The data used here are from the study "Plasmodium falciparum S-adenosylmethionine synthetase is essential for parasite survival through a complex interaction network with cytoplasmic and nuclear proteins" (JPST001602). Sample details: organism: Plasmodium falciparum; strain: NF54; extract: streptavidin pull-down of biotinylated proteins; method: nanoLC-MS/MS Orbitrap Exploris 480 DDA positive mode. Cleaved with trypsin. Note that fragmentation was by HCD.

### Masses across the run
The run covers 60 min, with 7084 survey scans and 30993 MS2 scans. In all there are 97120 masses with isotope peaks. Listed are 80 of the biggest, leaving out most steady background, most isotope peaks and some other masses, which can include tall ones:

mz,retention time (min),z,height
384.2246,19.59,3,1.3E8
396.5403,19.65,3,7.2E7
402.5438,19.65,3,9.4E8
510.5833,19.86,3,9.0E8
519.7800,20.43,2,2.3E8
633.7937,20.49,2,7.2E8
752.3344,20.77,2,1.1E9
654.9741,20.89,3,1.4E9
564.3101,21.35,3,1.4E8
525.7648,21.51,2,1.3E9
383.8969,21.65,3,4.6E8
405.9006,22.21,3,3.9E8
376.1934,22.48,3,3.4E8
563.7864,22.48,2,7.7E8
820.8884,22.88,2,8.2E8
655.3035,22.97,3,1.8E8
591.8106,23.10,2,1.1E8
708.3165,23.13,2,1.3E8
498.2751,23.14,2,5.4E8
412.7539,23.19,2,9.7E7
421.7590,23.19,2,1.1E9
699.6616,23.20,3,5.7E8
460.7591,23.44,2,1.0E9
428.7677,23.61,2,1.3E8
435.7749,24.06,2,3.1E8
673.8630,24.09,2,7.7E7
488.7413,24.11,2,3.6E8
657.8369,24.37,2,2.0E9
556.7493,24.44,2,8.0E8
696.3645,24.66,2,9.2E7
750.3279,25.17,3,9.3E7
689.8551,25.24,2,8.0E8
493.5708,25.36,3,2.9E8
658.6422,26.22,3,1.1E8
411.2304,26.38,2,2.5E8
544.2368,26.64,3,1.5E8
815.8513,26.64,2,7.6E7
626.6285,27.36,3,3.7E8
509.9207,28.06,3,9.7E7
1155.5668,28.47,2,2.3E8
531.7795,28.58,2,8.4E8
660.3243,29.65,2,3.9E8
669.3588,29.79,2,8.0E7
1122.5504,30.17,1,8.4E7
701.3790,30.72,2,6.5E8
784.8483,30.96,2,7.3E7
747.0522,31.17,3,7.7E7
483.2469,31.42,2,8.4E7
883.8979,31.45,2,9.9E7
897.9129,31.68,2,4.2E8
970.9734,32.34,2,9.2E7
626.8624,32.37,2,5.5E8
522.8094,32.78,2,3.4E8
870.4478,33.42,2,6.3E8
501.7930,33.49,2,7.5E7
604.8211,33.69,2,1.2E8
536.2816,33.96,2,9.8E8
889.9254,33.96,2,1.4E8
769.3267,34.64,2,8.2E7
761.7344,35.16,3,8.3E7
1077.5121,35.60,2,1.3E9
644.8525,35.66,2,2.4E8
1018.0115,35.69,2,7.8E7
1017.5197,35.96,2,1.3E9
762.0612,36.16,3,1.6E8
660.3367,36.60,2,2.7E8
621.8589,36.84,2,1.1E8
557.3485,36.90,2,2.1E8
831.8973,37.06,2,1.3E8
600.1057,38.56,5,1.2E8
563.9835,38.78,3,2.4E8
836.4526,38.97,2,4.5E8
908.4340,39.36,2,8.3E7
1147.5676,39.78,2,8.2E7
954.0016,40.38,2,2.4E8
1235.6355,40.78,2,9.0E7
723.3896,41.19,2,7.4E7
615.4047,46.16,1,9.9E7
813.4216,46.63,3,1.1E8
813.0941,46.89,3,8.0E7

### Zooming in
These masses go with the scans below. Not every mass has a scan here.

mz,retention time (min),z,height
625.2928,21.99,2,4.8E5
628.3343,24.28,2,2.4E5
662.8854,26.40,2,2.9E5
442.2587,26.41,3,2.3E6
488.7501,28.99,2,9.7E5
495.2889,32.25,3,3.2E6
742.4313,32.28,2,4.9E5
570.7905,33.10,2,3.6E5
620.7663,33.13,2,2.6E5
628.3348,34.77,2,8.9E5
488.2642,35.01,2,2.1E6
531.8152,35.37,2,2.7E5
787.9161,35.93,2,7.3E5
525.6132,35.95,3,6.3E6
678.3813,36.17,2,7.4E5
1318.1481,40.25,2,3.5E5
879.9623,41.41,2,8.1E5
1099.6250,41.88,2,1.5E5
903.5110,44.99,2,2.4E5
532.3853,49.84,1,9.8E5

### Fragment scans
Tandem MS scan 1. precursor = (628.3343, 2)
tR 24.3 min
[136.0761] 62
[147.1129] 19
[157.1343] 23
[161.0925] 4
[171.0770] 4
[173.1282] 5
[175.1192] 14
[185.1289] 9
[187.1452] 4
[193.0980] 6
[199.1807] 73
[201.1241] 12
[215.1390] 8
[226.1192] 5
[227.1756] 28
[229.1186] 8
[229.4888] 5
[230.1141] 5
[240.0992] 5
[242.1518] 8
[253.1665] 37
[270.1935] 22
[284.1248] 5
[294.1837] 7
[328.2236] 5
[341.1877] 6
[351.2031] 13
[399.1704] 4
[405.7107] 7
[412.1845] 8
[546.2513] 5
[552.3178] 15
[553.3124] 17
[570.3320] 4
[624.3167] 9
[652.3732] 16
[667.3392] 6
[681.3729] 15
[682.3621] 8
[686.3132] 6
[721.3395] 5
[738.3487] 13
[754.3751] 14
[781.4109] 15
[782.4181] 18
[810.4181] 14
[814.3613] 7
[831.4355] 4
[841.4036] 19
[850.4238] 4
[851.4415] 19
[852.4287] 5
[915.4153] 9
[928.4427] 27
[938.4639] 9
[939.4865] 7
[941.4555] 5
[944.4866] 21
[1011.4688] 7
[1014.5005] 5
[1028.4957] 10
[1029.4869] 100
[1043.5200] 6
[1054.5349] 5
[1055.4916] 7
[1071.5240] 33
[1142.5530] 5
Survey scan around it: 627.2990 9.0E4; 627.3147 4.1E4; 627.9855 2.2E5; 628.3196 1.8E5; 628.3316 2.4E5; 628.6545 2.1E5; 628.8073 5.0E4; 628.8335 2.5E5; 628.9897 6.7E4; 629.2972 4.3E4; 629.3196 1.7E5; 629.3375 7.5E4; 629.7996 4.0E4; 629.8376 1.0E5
Match: LITSSSDYTLR (confidence 0.99)
Interpreted peaks: 175.1192 y1; 552.3178 y4; 667.3392 y5; 754.3751 y6; 841.4036 y7; 928.4427 y8; 1029.4869 y9; 227.1756 b2; 328.2236 b3; 1011.4688 y9-H2O; 199.1807 a2; 187.1452 int IT-CO; 215.1390 int IT; 136.0761 Y immonium
Probably mixed in: IRPGEQEQYESTIGFK (3+), giving 147.1129 y1; 270.1935 b2; 294.1837 y2; 351.2031 y3; 553.3124 b5; 681.3729 b6; 781.4109 y7; 938.4639 b8

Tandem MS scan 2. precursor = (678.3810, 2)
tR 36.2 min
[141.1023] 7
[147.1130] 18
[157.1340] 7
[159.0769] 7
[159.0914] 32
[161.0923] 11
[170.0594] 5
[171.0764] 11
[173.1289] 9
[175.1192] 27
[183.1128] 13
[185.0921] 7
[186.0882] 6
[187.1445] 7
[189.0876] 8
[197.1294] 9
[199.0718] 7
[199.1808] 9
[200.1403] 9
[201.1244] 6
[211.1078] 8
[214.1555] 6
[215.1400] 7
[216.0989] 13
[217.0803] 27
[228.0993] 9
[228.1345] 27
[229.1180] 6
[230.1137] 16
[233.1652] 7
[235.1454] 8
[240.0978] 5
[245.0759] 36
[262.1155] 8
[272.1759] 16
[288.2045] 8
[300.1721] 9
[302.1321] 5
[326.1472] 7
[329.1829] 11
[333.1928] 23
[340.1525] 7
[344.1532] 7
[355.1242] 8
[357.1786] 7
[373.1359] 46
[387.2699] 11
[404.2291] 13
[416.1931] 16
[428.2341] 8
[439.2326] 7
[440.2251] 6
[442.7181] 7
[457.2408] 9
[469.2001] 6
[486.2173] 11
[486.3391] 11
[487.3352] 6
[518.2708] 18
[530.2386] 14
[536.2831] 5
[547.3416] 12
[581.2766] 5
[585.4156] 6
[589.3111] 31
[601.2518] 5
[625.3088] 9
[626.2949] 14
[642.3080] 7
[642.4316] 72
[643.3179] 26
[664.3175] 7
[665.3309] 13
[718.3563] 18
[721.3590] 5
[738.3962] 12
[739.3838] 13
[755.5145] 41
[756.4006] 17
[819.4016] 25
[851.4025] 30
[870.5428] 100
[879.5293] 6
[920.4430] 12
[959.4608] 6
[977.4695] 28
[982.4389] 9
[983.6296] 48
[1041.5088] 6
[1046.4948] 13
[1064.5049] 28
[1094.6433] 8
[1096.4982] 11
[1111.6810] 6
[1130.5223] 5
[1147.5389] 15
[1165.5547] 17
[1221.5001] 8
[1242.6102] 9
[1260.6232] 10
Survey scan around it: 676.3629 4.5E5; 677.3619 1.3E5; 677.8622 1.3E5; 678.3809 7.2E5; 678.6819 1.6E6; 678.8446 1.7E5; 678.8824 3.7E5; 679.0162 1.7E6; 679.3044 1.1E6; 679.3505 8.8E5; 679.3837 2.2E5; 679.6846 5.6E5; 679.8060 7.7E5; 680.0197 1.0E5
Match: DEQIDIGVVVIR (confidence 0.99)
Interpreted peaks: 175.1192 y1; 288.2045 y2; 387.2699 y3; 486.3391 y4; 585.4156 y5; 642.4316 y6; 755.5145 y7; 870.5428 y8; 983.6296 y9; 1111.6810 y10; 245.0759 b2; 373.1359 b3; 486.2173 b4; 601.2518 b5; 1094.6433 y10-NH3; 547.3416 y10-H2O 2+; 355.1242 b3-H2O; 469.2001 b4-NH3; 217.0803 a2; 357.1786 int QID
Probably mixed in: INTQWLLTSGTTEANAWK (3+), giving 147.1130 y1; 228.1345 b2; 329.1829 b3; 333.1928 y2; 404.2291 y3; 457.2408 b4; 518.2708 y4; 589.3111 y5; 643.3179 b5; 718.3563 y6; 756.4006 b6; 819.4016 y7; 920.4430 y8; 977.4695 y9; 1064.5049 y10; 1165.5547 y11

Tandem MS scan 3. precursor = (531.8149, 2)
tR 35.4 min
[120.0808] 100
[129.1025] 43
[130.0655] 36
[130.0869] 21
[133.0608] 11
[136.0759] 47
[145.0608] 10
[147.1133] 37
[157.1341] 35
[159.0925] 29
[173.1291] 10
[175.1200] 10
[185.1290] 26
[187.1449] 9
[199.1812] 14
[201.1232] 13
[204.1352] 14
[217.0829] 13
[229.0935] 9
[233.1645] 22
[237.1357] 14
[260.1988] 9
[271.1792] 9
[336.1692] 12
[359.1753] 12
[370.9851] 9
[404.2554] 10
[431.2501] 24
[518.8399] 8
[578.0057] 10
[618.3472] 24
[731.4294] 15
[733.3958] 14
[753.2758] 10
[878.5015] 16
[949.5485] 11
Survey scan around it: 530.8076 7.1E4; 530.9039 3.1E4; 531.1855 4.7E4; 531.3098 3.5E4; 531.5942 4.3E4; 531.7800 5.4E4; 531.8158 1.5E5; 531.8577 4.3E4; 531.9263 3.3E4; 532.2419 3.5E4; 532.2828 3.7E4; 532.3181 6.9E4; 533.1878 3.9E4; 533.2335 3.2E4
Match: LAFIDVSIGK (confidence 0.99)
Interpreted peaks: 147.1133 y1; 204.1352 y2; 404.2554 y4; 618.3472 y6; 731.4294 y7; 878.5015 y8; 185.1290 b2; 129.1025 y1-H2O; 130.0869 y1-NH3; 157.1341 a2; 173.1291 int SI-CO; 201.1232 int SI; 120.0808 F immonium

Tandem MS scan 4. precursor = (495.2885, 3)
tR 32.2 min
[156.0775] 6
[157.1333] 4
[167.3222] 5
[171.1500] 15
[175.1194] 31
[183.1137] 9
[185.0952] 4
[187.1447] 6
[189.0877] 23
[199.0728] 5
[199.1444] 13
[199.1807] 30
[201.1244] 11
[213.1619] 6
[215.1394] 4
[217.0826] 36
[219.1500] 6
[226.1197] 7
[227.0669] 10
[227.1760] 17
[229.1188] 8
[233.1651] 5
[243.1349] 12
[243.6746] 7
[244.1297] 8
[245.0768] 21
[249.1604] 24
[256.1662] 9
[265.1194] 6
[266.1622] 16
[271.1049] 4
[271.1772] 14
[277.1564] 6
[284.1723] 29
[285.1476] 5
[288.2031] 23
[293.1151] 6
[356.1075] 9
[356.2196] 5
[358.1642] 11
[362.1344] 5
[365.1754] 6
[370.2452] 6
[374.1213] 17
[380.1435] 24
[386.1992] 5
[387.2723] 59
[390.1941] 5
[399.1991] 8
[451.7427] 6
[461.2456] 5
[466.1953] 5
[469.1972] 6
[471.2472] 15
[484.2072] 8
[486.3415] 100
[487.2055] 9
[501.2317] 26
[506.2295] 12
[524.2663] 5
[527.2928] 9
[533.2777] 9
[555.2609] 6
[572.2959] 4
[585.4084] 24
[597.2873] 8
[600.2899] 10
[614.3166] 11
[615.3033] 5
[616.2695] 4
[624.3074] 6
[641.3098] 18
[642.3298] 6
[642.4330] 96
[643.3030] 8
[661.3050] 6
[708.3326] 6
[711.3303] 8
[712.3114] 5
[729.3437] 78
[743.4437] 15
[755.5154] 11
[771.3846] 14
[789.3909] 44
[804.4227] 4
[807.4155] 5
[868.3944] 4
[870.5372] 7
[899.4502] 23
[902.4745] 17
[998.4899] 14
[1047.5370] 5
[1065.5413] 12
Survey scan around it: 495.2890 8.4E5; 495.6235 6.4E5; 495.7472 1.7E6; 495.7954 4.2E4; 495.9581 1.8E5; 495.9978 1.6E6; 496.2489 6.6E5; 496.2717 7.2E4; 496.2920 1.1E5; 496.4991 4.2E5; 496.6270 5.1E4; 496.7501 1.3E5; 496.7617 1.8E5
Relative to scan 2, the neutral mass is about 128.10 Da heavier. Recurring here: scan 2's y1, y2, y3, y4, y5, y6, y7 and y8. Moved by the same mass: scan 2's b3 to 501.2317 (b4 here), b4 to 614.3166 (b5 here), b5 to 729.3437 (b6 here).
Match: KDEQIDIGVVVIR (confidence 0.99)
Interpreted peaks: 175.1194 y1; 288.2031 y2; 387.2723 y3; 486.3415 y4; 243.6746 y4 2+; 585.4084 y5; 642.4330 y6; 755.5154 y7; 870.5372 y8; 244.1297 b2; 501.2317 b4; 614.3166 b5; 729.3437 b6; 365.1754 b6 2+; 899.4502 b8; 271.1772 y2-NH3; 370.2452 y3-NH3; 226.1197 b2-H2O; 484.2072 b4-NH3; 597.2873 b5-NH3; 711.3303 b6-H2O; 712.3114 b6-NH3; 171.1500 int VV-CO; 199.1444 int VV; 201.1244 int ID-CO; 213.1619 int VI; 217.0826 int DE-CO; 227.0669 int DE-H2O; 229.1188 int ID; 245.0768 int DE; 256.1662 int GVV
Probably mixed in: LLEDEVSEYIFDKDHK (4+), giving 227.1760 b2; 284.1723 y2; 356.2196 b3; 399.1991 y3; 471.2472 b4; 527.2928 y4; 600.2899 b5; 789.3909 y6; 902.4745 y7; 1065.5413 y8

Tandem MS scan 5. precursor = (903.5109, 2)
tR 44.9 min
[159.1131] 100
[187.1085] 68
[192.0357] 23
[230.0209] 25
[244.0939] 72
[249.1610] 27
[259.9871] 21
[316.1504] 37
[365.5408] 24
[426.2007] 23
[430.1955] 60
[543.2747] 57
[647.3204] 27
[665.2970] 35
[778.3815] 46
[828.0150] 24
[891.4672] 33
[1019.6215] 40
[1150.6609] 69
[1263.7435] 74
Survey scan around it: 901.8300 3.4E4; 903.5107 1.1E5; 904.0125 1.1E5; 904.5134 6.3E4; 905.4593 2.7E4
Match: SVENIIMYEQIILLK (confidence 0.90)
Interpreted peaks: 1019.6215 y8; 1150.6609 y9; 1263.7435 y10; 187.1085 b2; 316.1504 b3; 430.1955 b4; 543.2747 b5; 159.1131 a2; 244.0939 int EN

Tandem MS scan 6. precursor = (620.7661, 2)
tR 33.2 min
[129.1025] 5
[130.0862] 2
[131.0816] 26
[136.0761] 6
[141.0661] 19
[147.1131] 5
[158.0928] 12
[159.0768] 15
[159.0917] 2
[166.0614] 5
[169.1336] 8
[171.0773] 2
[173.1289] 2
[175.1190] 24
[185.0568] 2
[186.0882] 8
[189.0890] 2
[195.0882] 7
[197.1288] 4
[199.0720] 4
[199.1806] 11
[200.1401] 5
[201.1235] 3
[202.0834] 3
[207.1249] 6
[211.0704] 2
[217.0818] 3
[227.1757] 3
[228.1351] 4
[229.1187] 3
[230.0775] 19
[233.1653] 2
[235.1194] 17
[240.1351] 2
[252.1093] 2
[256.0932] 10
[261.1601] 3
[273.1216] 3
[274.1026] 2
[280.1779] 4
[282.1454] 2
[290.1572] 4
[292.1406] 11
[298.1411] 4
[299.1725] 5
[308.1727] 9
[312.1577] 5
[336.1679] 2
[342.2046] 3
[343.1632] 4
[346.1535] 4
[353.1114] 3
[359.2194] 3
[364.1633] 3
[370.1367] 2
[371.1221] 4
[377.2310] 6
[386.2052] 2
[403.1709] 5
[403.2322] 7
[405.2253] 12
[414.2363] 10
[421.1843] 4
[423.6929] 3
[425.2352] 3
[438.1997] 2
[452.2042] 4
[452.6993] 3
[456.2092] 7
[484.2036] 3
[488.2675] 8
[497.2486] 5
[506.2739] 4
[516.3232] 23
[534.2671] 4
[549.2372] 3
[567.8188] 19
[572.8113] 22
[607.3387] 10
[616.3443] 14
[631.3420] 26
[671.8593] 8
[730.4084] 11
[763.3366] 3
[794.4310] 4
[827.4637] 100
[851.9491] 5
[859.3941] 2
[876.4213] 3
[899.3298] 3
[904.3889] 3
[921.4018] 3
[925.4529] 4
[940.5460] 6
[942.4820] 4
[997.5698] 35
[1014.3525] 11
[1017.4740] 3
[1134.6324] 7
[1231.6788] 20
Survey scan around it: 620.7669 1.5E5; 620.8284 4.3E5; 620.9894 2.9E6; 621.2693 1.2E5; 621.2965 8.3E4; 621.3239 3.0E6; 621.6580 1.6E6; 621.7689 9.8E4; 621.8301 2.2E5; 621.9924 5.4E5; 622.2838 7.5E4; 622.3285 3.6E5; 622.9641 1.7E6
Match: no reliable match

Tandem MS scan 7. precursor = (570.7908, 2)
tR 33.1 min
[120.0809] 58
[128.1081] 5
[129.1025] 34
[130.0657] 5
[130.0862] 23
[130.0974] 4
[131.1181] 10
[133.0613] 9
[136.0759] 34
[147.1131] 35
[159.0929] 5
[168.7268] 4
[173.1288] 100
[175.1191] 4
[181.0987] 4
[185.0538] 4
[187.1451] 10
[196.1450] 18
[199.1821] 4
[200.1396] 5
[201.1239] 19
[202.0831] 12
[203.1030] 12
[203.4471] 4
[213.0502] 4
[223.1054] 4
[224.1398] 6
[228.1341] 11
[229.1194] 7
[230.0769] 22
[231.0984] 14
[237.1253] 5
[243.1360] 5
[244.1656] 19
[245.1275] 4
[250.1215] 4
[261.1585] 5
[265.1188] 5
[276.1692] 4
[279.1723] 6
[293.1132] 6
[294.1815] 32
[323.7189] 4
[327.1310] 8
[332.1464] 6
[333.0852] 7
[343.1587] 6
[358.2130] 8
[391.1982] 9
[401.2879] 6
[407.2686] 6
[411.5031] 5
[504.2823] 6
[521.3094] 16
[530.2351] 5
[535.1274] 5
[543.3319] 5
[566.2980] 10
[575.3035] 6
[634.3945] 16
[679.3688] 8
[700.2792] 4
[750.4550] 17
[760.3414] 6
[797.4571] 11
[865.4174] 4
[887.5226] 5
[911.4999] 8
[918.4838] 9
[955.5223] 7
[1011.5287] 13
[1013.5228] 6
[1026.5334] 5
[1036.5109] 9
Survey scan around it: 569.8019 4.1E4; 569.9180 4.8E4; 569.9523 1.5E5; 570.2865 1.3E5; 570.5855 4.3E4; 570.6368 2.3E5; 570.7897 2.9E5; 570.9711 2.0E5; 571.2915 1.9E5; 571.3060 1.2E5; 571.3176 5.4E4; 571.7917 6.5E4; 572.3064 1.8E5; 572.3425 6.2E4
Match: NDNYLNLFK (confidence 0.99)
Interpreted peaks: 147.1131 y1; 294.1815 y2; 407.2686 y3; 521.3094 y4; 261.1585 y4 2+; 634.3945 y5; 797.4571 y6; 911.4999 y7; 1026.5334 y8; 230.0769 b2; 129.1025 y1-H2O; 130.0862 y1-NH3; 276.1692 y2-H2O; 504.2823 y4-NH3; 213.0502 b2-NH3; 202.0831 a2; 391.1982 int NYL; 120.0809 F immonium; 136.0759 Y immonium

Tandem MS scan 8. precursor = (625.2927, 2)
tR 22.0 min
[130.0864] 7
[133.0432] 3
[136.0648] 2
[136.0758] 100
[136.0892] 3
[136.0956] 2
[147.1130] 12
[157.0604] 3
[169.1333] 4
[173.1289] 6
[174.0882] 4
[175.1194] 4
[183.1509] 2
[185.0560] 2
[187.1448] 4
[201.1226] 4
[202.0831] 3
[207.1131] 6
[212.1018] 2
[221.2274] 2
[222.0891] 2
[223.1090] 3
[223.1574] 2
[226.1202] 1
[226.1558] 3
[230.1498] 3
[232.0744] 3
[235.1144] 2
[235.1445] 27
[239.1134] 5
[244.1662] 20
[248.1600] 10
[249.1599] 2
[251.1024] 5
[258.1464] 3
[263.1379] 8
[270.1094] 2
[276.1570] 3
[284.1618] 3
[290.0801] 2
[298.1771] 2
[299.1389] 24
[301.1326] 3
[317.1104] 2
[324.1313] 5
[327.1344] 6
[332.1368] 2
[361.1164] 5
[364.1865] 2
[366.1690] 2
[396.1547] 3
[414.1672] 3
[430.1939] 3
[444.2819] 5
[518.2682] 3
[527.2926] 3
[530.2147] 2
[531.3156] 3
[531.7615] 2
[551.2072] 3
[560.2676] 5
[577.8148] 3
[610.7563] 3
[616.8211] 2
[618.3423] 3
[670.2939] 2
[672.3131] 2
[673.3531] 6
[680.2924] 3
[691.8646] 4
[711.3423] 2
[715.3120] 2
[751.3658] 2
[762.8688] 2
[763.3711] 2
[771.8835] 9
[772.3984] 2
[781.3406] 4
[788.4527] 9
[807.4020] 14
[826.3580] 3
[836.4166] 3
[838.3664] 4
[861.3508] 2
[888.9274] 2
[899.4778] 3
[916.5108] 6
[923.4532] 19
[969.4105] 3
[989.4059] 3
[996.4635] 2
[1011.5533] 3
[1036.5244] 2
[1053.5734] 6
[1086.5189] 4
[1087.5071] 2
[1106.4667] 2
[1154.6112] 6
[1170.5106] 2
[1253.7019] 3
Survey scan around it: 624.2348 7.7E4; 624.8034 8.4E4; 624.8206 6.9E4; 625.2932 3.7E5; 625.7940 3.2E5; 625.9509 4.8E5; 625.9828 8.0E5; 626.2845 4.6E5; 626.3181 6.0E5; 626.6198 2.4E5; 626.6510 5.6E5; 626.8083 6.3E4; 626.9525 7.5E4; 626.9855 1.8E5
Match: YYSYLSNDPK (confidence 0.99)
Interpreted peaks: 147.1130 y1; 244.1662 y2; 560.2676 y5; 673.3531 y6; 836.4166 y7; 923.4532 y8; 1086.5189 y9; 327.1344 b2; 414.1672 b3; 130.0864 y1-NH3; 226.1558 y2-H2O; 396.1547 b3-H2O; 299.1389 a2; 173.1289 int LS-CO; 174.0882 int SN-CO; 201.1226 int LS; 202.0831 int SN; 223.1090 int YS-CO; 251.1024 int YS; 317.1104 int SND; 364.1865 int SYL; 430.1939 int LSND; 136.0758 Y immonium
Probably mixed in: VYAC[Carbamidomethyl]EVTHQGLSSPVTK (3+), giving 248.1600 y2; 263.1379 b2; 444.2819 y4; 531.3156 y5; 788.4527 y8; 916.5108 y9; 1053.5734 y10

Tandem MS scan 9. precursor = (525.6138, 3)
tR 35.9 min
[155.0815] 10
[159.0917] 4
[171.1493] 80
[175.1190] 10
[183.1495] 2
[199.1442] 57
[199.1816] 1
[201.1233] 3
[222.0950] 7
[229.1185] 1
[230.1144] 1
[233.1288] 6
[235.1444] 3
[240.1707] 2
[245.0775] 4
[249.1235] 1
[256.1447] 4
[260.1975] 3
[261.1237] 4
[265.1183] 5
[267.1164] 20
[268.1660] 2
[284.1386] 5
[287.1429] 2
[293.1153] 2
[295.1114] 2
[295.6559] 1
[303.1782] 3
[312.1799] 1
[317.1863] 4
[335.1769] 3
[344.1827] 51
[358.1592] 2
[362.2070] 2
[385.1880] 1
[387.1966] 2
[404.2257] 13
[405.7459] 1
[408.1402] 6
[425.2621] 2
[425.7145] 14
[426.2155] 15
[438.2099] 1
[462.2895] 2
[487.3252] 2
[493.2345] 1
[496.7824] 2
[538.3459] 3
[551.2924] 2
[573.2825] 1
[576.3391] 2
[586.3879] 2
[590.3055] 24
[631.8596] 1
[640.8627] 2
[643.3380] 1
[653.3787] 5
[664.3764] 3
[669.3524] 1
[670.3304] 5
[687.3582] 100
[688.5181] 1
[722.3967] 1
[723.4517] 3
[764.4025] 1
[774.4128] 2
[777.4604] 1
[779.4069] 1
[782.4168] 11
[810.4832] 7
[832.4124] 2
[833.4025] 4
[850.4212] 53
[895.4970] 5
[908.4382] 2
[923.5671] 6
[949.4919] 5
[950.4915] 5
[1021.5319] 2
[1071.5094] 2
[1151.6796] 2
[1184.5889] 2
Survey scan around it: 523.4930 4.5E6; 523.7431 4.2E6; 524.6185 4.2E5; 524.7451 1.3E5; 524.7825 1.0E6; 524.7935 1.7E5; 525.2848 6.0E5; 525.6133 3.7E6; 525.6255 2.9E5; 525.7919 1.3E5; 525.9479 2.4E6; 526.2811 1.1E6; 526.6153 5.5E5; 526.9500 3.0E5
Match: MYEDILSHVNILK (confidence 0.90)
Interpreted peaks: 260.1975 y2; 487.3252 y4; 586.3879 y5; 723.4517 y6; 810.4832 y7; 405.7459 y7 2+; 923.5671 y8; 462.2895 y8 2+; 1151.6796 y10; 576.3391 y10 2+; 640.8627 y11 2+; 722.3967 y12 2+; 295.1114 b2; 631.8596 y11-H2O 2+; 267.1164 a2

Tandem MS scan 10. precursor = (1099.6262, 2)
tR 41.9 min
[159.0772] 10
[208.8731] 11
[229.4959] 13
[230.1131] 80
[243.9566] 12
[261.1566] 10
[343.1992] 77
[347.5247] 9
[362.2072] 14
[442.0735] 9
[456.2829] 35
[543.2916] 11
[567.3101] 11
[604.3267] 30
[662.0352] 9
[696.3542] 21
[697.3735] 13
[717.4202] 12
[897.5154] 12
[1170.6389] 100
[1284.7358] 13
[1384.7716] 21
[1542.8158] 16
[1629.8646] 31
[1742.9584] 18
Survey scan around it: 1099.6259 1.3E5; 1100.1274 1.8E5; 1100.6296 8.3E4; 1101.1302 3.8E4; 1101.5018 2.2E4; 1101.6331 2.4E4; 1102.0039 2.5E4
Match: TQIILSSATLPQEVLEITNK (confidence 0.99)
Interpreted peaks: 261.1566 y2; 362.2072 y3; 604.3267 y5; 717.4202 y6; 1170.6389 y10; 1384.7716 y12; 1542.8158 y14; 1629.8646 y15; 1742.9584 y16; 230.1131 b2; 343.1992 b3; 456.2829 b4; 897.5154 b9-H2O; 159.0772 int SA; 696.3542 int PQEVLE

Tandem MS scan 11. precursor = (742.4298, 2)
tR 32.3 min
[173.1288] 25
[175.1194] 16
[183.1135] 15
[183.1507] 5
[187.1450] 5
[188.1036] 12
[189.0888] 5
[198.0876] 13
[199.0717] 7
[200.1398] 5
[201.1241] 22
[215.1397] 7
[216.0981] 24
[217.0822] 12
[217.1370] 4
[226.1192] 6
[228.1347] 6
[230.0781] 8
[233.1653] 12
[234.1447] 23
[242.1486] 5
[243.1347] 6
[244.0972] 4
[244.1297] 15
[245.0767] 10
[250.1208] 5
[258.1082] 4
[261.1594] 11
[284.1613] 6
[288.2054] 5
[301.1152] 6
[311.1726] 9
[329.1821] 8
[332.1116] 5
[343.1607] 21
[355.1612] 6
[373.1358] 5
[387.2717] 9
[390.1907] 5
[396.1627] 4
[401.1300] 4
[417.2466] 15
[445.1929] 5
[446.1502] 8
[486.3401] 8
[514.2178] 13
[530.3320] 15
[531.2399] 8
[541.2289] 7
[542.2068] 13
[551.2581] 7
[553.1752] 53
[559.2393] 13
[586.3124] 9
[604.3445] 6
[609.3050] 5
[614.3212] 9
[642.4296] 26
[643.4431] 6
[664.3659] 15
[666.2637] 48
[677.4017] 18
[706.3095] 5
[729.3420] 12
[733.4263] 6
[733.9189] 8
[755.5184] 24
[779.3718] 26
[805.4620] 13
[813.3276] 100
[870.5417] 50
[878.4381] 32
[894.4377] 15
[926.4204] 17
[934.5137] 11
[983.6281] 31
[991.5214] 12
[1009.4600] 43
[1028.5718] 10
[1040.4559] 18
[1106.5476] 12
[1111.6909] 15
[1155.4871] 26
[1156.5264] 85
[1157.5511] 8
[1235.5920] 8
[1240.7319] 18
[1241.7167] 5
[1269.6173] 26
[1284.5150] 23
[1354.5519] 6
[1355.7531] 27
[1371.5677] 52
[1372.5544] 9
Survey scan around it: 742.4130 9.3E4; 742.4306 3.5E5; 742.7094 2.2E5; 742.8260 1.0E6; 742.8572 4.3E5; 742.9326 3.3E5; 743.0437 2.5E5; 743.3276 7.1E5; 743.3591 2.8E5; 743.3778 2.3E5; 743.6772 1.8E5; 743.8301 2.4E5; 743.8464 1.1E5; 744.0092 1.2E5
The same neutral mass as scan 4, at another charge and at about the same time. Recurring here: scan 4's b6, y1, y2, y3, y4, y6, y7 and y8.
Match: KDEQIDIGVVVIR (confidence 0.99)
Interpreted peaks: 175.1194 y1; 288.2054 y2; 387.2717 y3; 486.3401 y4; 642.4296 y6; 755.5184 y7; 870.5417 y8; 983.6281 y9; 1111.6909 y10; 1240.7319 y11; 1355.7531 y12; 244.1297 b2; 614.3212 b5; 729.3420 b6; 226.1192 b2-H2O; 355.1612 b3-H2O; 733.4263 parent-H2O 2+; 733.9189 parent-NH3 2+; 373.1358 int DEQ

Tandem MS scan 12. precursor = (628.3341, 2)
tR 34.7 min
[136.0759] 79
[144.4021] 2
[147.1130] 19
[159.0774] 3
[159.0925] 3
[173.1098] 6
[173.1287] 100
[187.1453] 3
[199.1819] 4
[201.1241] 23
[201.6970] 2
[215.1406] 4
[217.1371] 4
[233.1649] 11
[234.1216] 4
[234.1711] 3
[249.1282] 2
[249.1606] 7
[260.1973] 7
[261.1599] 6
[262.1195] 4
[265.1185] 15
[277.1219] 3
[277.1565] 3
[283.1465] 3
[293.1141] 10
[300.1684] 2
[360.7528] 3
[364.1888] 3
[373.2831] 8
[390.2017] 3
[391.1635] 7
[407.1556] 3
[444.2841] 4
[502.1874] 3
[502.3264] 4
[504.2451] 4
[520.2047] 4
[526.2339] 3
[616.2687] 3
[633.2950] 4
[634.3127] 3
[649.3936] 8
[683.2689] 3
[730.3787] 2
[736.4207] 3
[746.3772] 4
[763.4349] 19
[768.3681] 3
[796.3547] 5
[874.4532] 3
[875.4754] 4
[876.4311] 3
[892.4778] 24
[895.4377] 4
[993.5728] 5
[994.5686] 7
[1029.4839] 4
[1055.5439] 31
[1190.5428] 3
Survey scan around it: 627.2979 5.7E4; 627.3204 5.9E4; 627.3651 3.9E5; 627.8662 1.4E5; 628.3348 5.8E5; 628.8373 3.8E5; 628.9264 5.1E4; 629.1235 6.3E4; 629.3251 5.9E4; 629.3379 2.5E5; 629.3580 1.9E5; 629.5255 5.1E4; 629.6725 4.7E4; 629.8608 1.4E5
Match: SLYENFELLK (confidence 0.99)
Interpreted peaks: 147.1130 y1; 260.1973 y2; 373.2831 y3; 502.3264 y4; 649.3936 y5; 763.4349 y6; 892.4778 y7; 1055.5439 y8; 201.1241 b2; 364.1888 b3; 173.1287 a2; 249.1606 int LY-CO; 262.1195 int NF; 265.1185 int YE-CO; 277.1565 int LY; 293.1141 int YE; 390.2017 int FEL; 391.1635 int ENF; 407.1556 int YEN; 504.2451 int NFEL; 520.2047 int ENFE; 136.0759 Y immonium

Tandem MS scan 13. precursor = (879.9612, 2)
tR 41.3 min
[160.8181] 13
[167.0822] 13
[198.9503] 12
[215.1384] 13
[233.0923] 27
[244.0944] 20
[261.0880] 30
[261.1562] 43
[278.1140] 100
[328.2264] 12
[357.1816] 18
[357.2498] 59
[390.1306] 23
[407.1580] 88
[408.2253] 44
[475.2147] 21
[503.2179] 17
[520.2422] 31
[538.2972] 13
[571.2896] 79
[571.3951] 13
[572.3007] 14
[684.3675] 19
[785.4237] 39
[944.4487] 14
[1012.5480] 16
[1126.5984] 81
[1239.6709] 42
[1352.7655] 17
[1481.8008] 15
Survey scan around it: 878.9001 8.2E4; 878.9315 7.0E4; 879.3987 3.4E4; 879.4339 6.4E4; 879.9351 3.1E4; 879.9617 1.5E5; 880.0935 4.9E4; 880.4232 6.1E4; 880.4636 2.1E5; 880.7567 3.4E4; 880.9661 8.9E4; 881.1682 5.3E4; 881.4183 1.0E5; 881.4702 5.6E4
Match: YNELLNNLTLYFNK (confidence 0.99)
Interpreted peaks: 261.1562 y2; 408.2253 y3; 571.2896 y4; 684.3675 y5; 785.4237 y6; 1012.5480 y8; 1126.5984 y9; 1239.6709 y10; 1352.7655 y11; 1481.8008 y12; 278.1140 b2; 407.1580 b3; 520.2422 b4; 261.0880 b2-NH3; 390.1306 b3-NH3; 503.2179 b4-NH3; 215.1384 int LT; 244.0944 int NE; 328.2264 int LTL

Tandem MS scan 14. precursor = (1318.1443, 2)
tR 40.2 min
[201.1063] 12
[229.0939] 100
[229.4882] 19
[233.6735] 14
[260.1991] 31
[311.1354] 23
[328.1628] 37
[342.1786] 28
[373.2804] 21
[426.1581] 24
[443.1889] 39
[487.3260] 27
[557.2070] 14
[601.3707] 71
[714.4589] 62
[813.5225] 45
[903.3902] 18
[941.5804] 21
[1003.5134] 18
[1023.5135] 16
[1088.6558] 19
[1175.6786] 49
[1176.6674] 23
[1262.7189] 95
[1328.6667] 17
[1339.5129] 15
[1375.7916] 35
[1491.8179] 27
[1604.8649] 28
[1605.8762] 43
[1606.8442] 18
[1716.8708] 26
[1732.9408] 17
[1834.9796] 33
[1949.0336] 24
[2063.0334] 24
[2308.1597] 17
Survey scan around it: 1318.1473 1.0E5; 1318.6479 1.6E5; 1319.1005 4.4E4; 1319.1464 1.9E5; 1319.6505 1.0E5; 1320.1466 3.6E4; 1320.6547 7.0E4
Match: NNVDMNNTQNDISSFQVLNNIIK (confidence 0.99)
Interpreted peaks: 260.1991 y2; 373.2804 y3; 487.3260 y4; 601.3707 y5; 714.4589 y6; 813.5225 y7; 941.5804 y8; 1088.6558 y9; 1175.6786 y10; 1262.7189 y11; 1375.7916 y12; 1604.8649 y14; 1732.9408 y15; 2308.1597 y20; 229.0939 b2; 328.1628 b3; 443.1889 b4; 311.1354 b3-NH3; 426.1581 b4-NH3; 557.2070 b5-NH3; 342.1786 int LNN; 1605.8762 y14 isotope

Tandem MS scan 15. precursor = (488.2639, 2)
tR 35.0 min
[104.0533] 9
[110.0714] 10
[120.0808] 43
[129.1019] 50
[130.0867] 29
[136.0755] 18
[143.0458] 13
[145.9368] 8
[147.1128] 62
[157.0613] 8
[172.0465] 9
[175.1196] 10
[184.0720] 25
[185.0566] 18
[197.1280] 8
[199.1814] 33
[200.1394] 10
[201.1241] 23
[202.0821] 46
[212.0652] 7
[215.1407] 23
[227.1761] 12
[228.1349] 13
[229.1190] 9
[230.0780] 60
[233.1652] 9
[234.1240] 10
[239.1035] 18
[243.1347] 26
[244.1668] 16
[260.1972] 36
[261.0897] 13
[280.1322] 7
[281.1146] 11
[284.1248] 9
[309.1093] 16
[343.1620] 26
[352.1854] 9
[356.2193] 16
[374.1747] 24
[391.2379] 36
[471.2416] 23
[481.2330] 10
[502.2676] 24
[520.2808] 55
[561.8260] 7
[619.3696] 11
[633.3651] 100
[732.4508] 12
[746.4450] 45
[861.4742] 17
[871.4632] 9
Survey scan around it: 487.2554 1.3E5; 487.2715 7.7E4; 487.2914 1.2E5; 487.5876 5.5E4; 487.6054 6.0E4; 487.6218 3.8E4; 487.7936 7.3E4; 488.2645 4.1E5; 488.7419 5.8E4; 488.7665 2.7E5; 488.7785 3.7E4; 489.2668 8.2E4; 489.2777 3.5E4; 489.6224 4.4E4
Match: NDLLEMLK (confidence 0.99)
Interpreted peaks: 147.1128 y1; 260.1972 y2; 391.2379 y3; 520.2808 y4; 633.3651 y5; 746.4450 y6; 861.4742 y7; 230.0780 b2; 343.1620 b3; 129.1019 y1-H2O; 130.0867 y1-NH3; 502.2676 y4-H2O; 212.0652 b2-H2O; 202.0821 a2; 199.1814 int LL-CO; 201.1241 int DL-CO; 215.1407 int LE-CO; 227.1761 int LL; 229.1190 int DL; 243.1347 int LE; 261.0897 int EM; 356.2193 int LLE; 374.1747 int LEM; 104.0533 M immonium

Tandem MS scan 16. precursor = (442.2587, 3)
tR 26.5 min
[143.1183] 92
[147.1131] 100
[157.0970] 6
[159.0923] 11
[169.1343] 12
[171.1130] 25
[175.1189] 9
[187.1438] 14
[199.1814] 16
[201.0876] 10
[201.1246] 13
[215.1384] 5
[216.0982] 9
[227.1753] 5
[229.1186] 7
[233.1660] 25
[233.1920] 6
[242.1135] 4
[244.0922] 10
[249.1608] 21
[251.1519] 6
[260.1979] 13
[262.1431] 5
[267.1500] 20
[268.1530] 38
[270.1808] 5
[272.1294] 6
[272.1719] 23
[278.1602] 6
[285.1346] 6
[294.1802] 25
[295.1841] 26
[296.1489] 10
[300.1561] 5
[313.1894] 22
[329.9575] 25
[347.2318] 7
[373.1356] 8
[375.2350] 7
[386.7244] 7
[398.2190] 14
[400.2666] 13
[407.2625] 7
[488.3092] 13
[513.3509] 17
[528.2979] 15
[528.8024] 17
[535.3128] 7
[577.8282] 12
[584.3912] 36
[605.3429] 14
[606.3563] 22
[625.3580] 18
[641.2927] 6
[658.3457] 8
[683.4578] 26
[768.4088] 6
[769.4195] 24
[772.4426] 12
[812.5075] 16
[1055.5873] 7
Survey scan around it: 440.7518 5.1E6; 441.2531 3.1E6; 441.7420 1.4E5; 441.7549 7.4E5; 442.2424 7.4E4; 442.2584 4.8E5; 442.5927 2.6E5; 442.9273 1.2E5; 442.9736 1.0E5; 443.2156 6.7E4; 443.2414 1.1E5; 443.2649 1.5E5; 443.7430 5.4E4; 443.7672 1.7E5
Match: GIVGDAEVALKPR (confidence 0.99)
Interpreted peaks: 175.1189 y1; 272.1719 y2; 400.2666 y3; 513.3509 y4; 584.3912 y5; 683.4578 y6; 812.5075 y7; 1055.5873 y10; 528.2979 y10 2+; 577.8282 y11 2+; 171.1130 b2; 270.1808 b3; 143.1183 a2; 244.0922 int GDA; 300.1561 int AEV; 373.1356 int GDAE; 528.8024 y10 2+ isotope

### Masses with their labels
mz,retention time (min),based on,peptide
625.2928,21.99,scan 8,YYSYLSNDPK
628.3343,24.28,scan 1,LITSSSDYTLR
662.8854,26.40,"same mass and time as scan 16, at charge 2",GIVGDAEVALKPR
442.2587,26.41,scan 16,GIVGDAEVALKPR
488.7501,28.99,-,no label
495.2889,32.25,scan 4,KDEQIDIGVVVIR
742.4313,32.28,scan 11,KDEQIDIGVVVIR
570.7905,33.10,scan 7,NDNYLNLFK
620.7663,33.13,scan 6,no label
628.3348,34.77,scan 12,SLYENFELLK
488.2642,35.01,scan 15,NDLLEMLK
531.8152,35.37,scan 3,LAFIDVSIGK
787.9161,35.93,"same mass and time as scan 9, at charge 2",MYEDILSHVNILK
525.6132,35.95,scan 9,MYEDILSHVNILK
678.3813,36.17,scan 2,DEQIDIGVVVIR
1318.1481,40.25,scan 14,NNVDMNNTQNDISSFQVLNNIIK
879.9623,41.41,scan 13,YNELLNNLTLYFNK
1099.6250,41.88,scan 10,TQIILSSATLPQEVLEITNK
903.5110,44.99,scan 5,SVENIIMYEQIILLK
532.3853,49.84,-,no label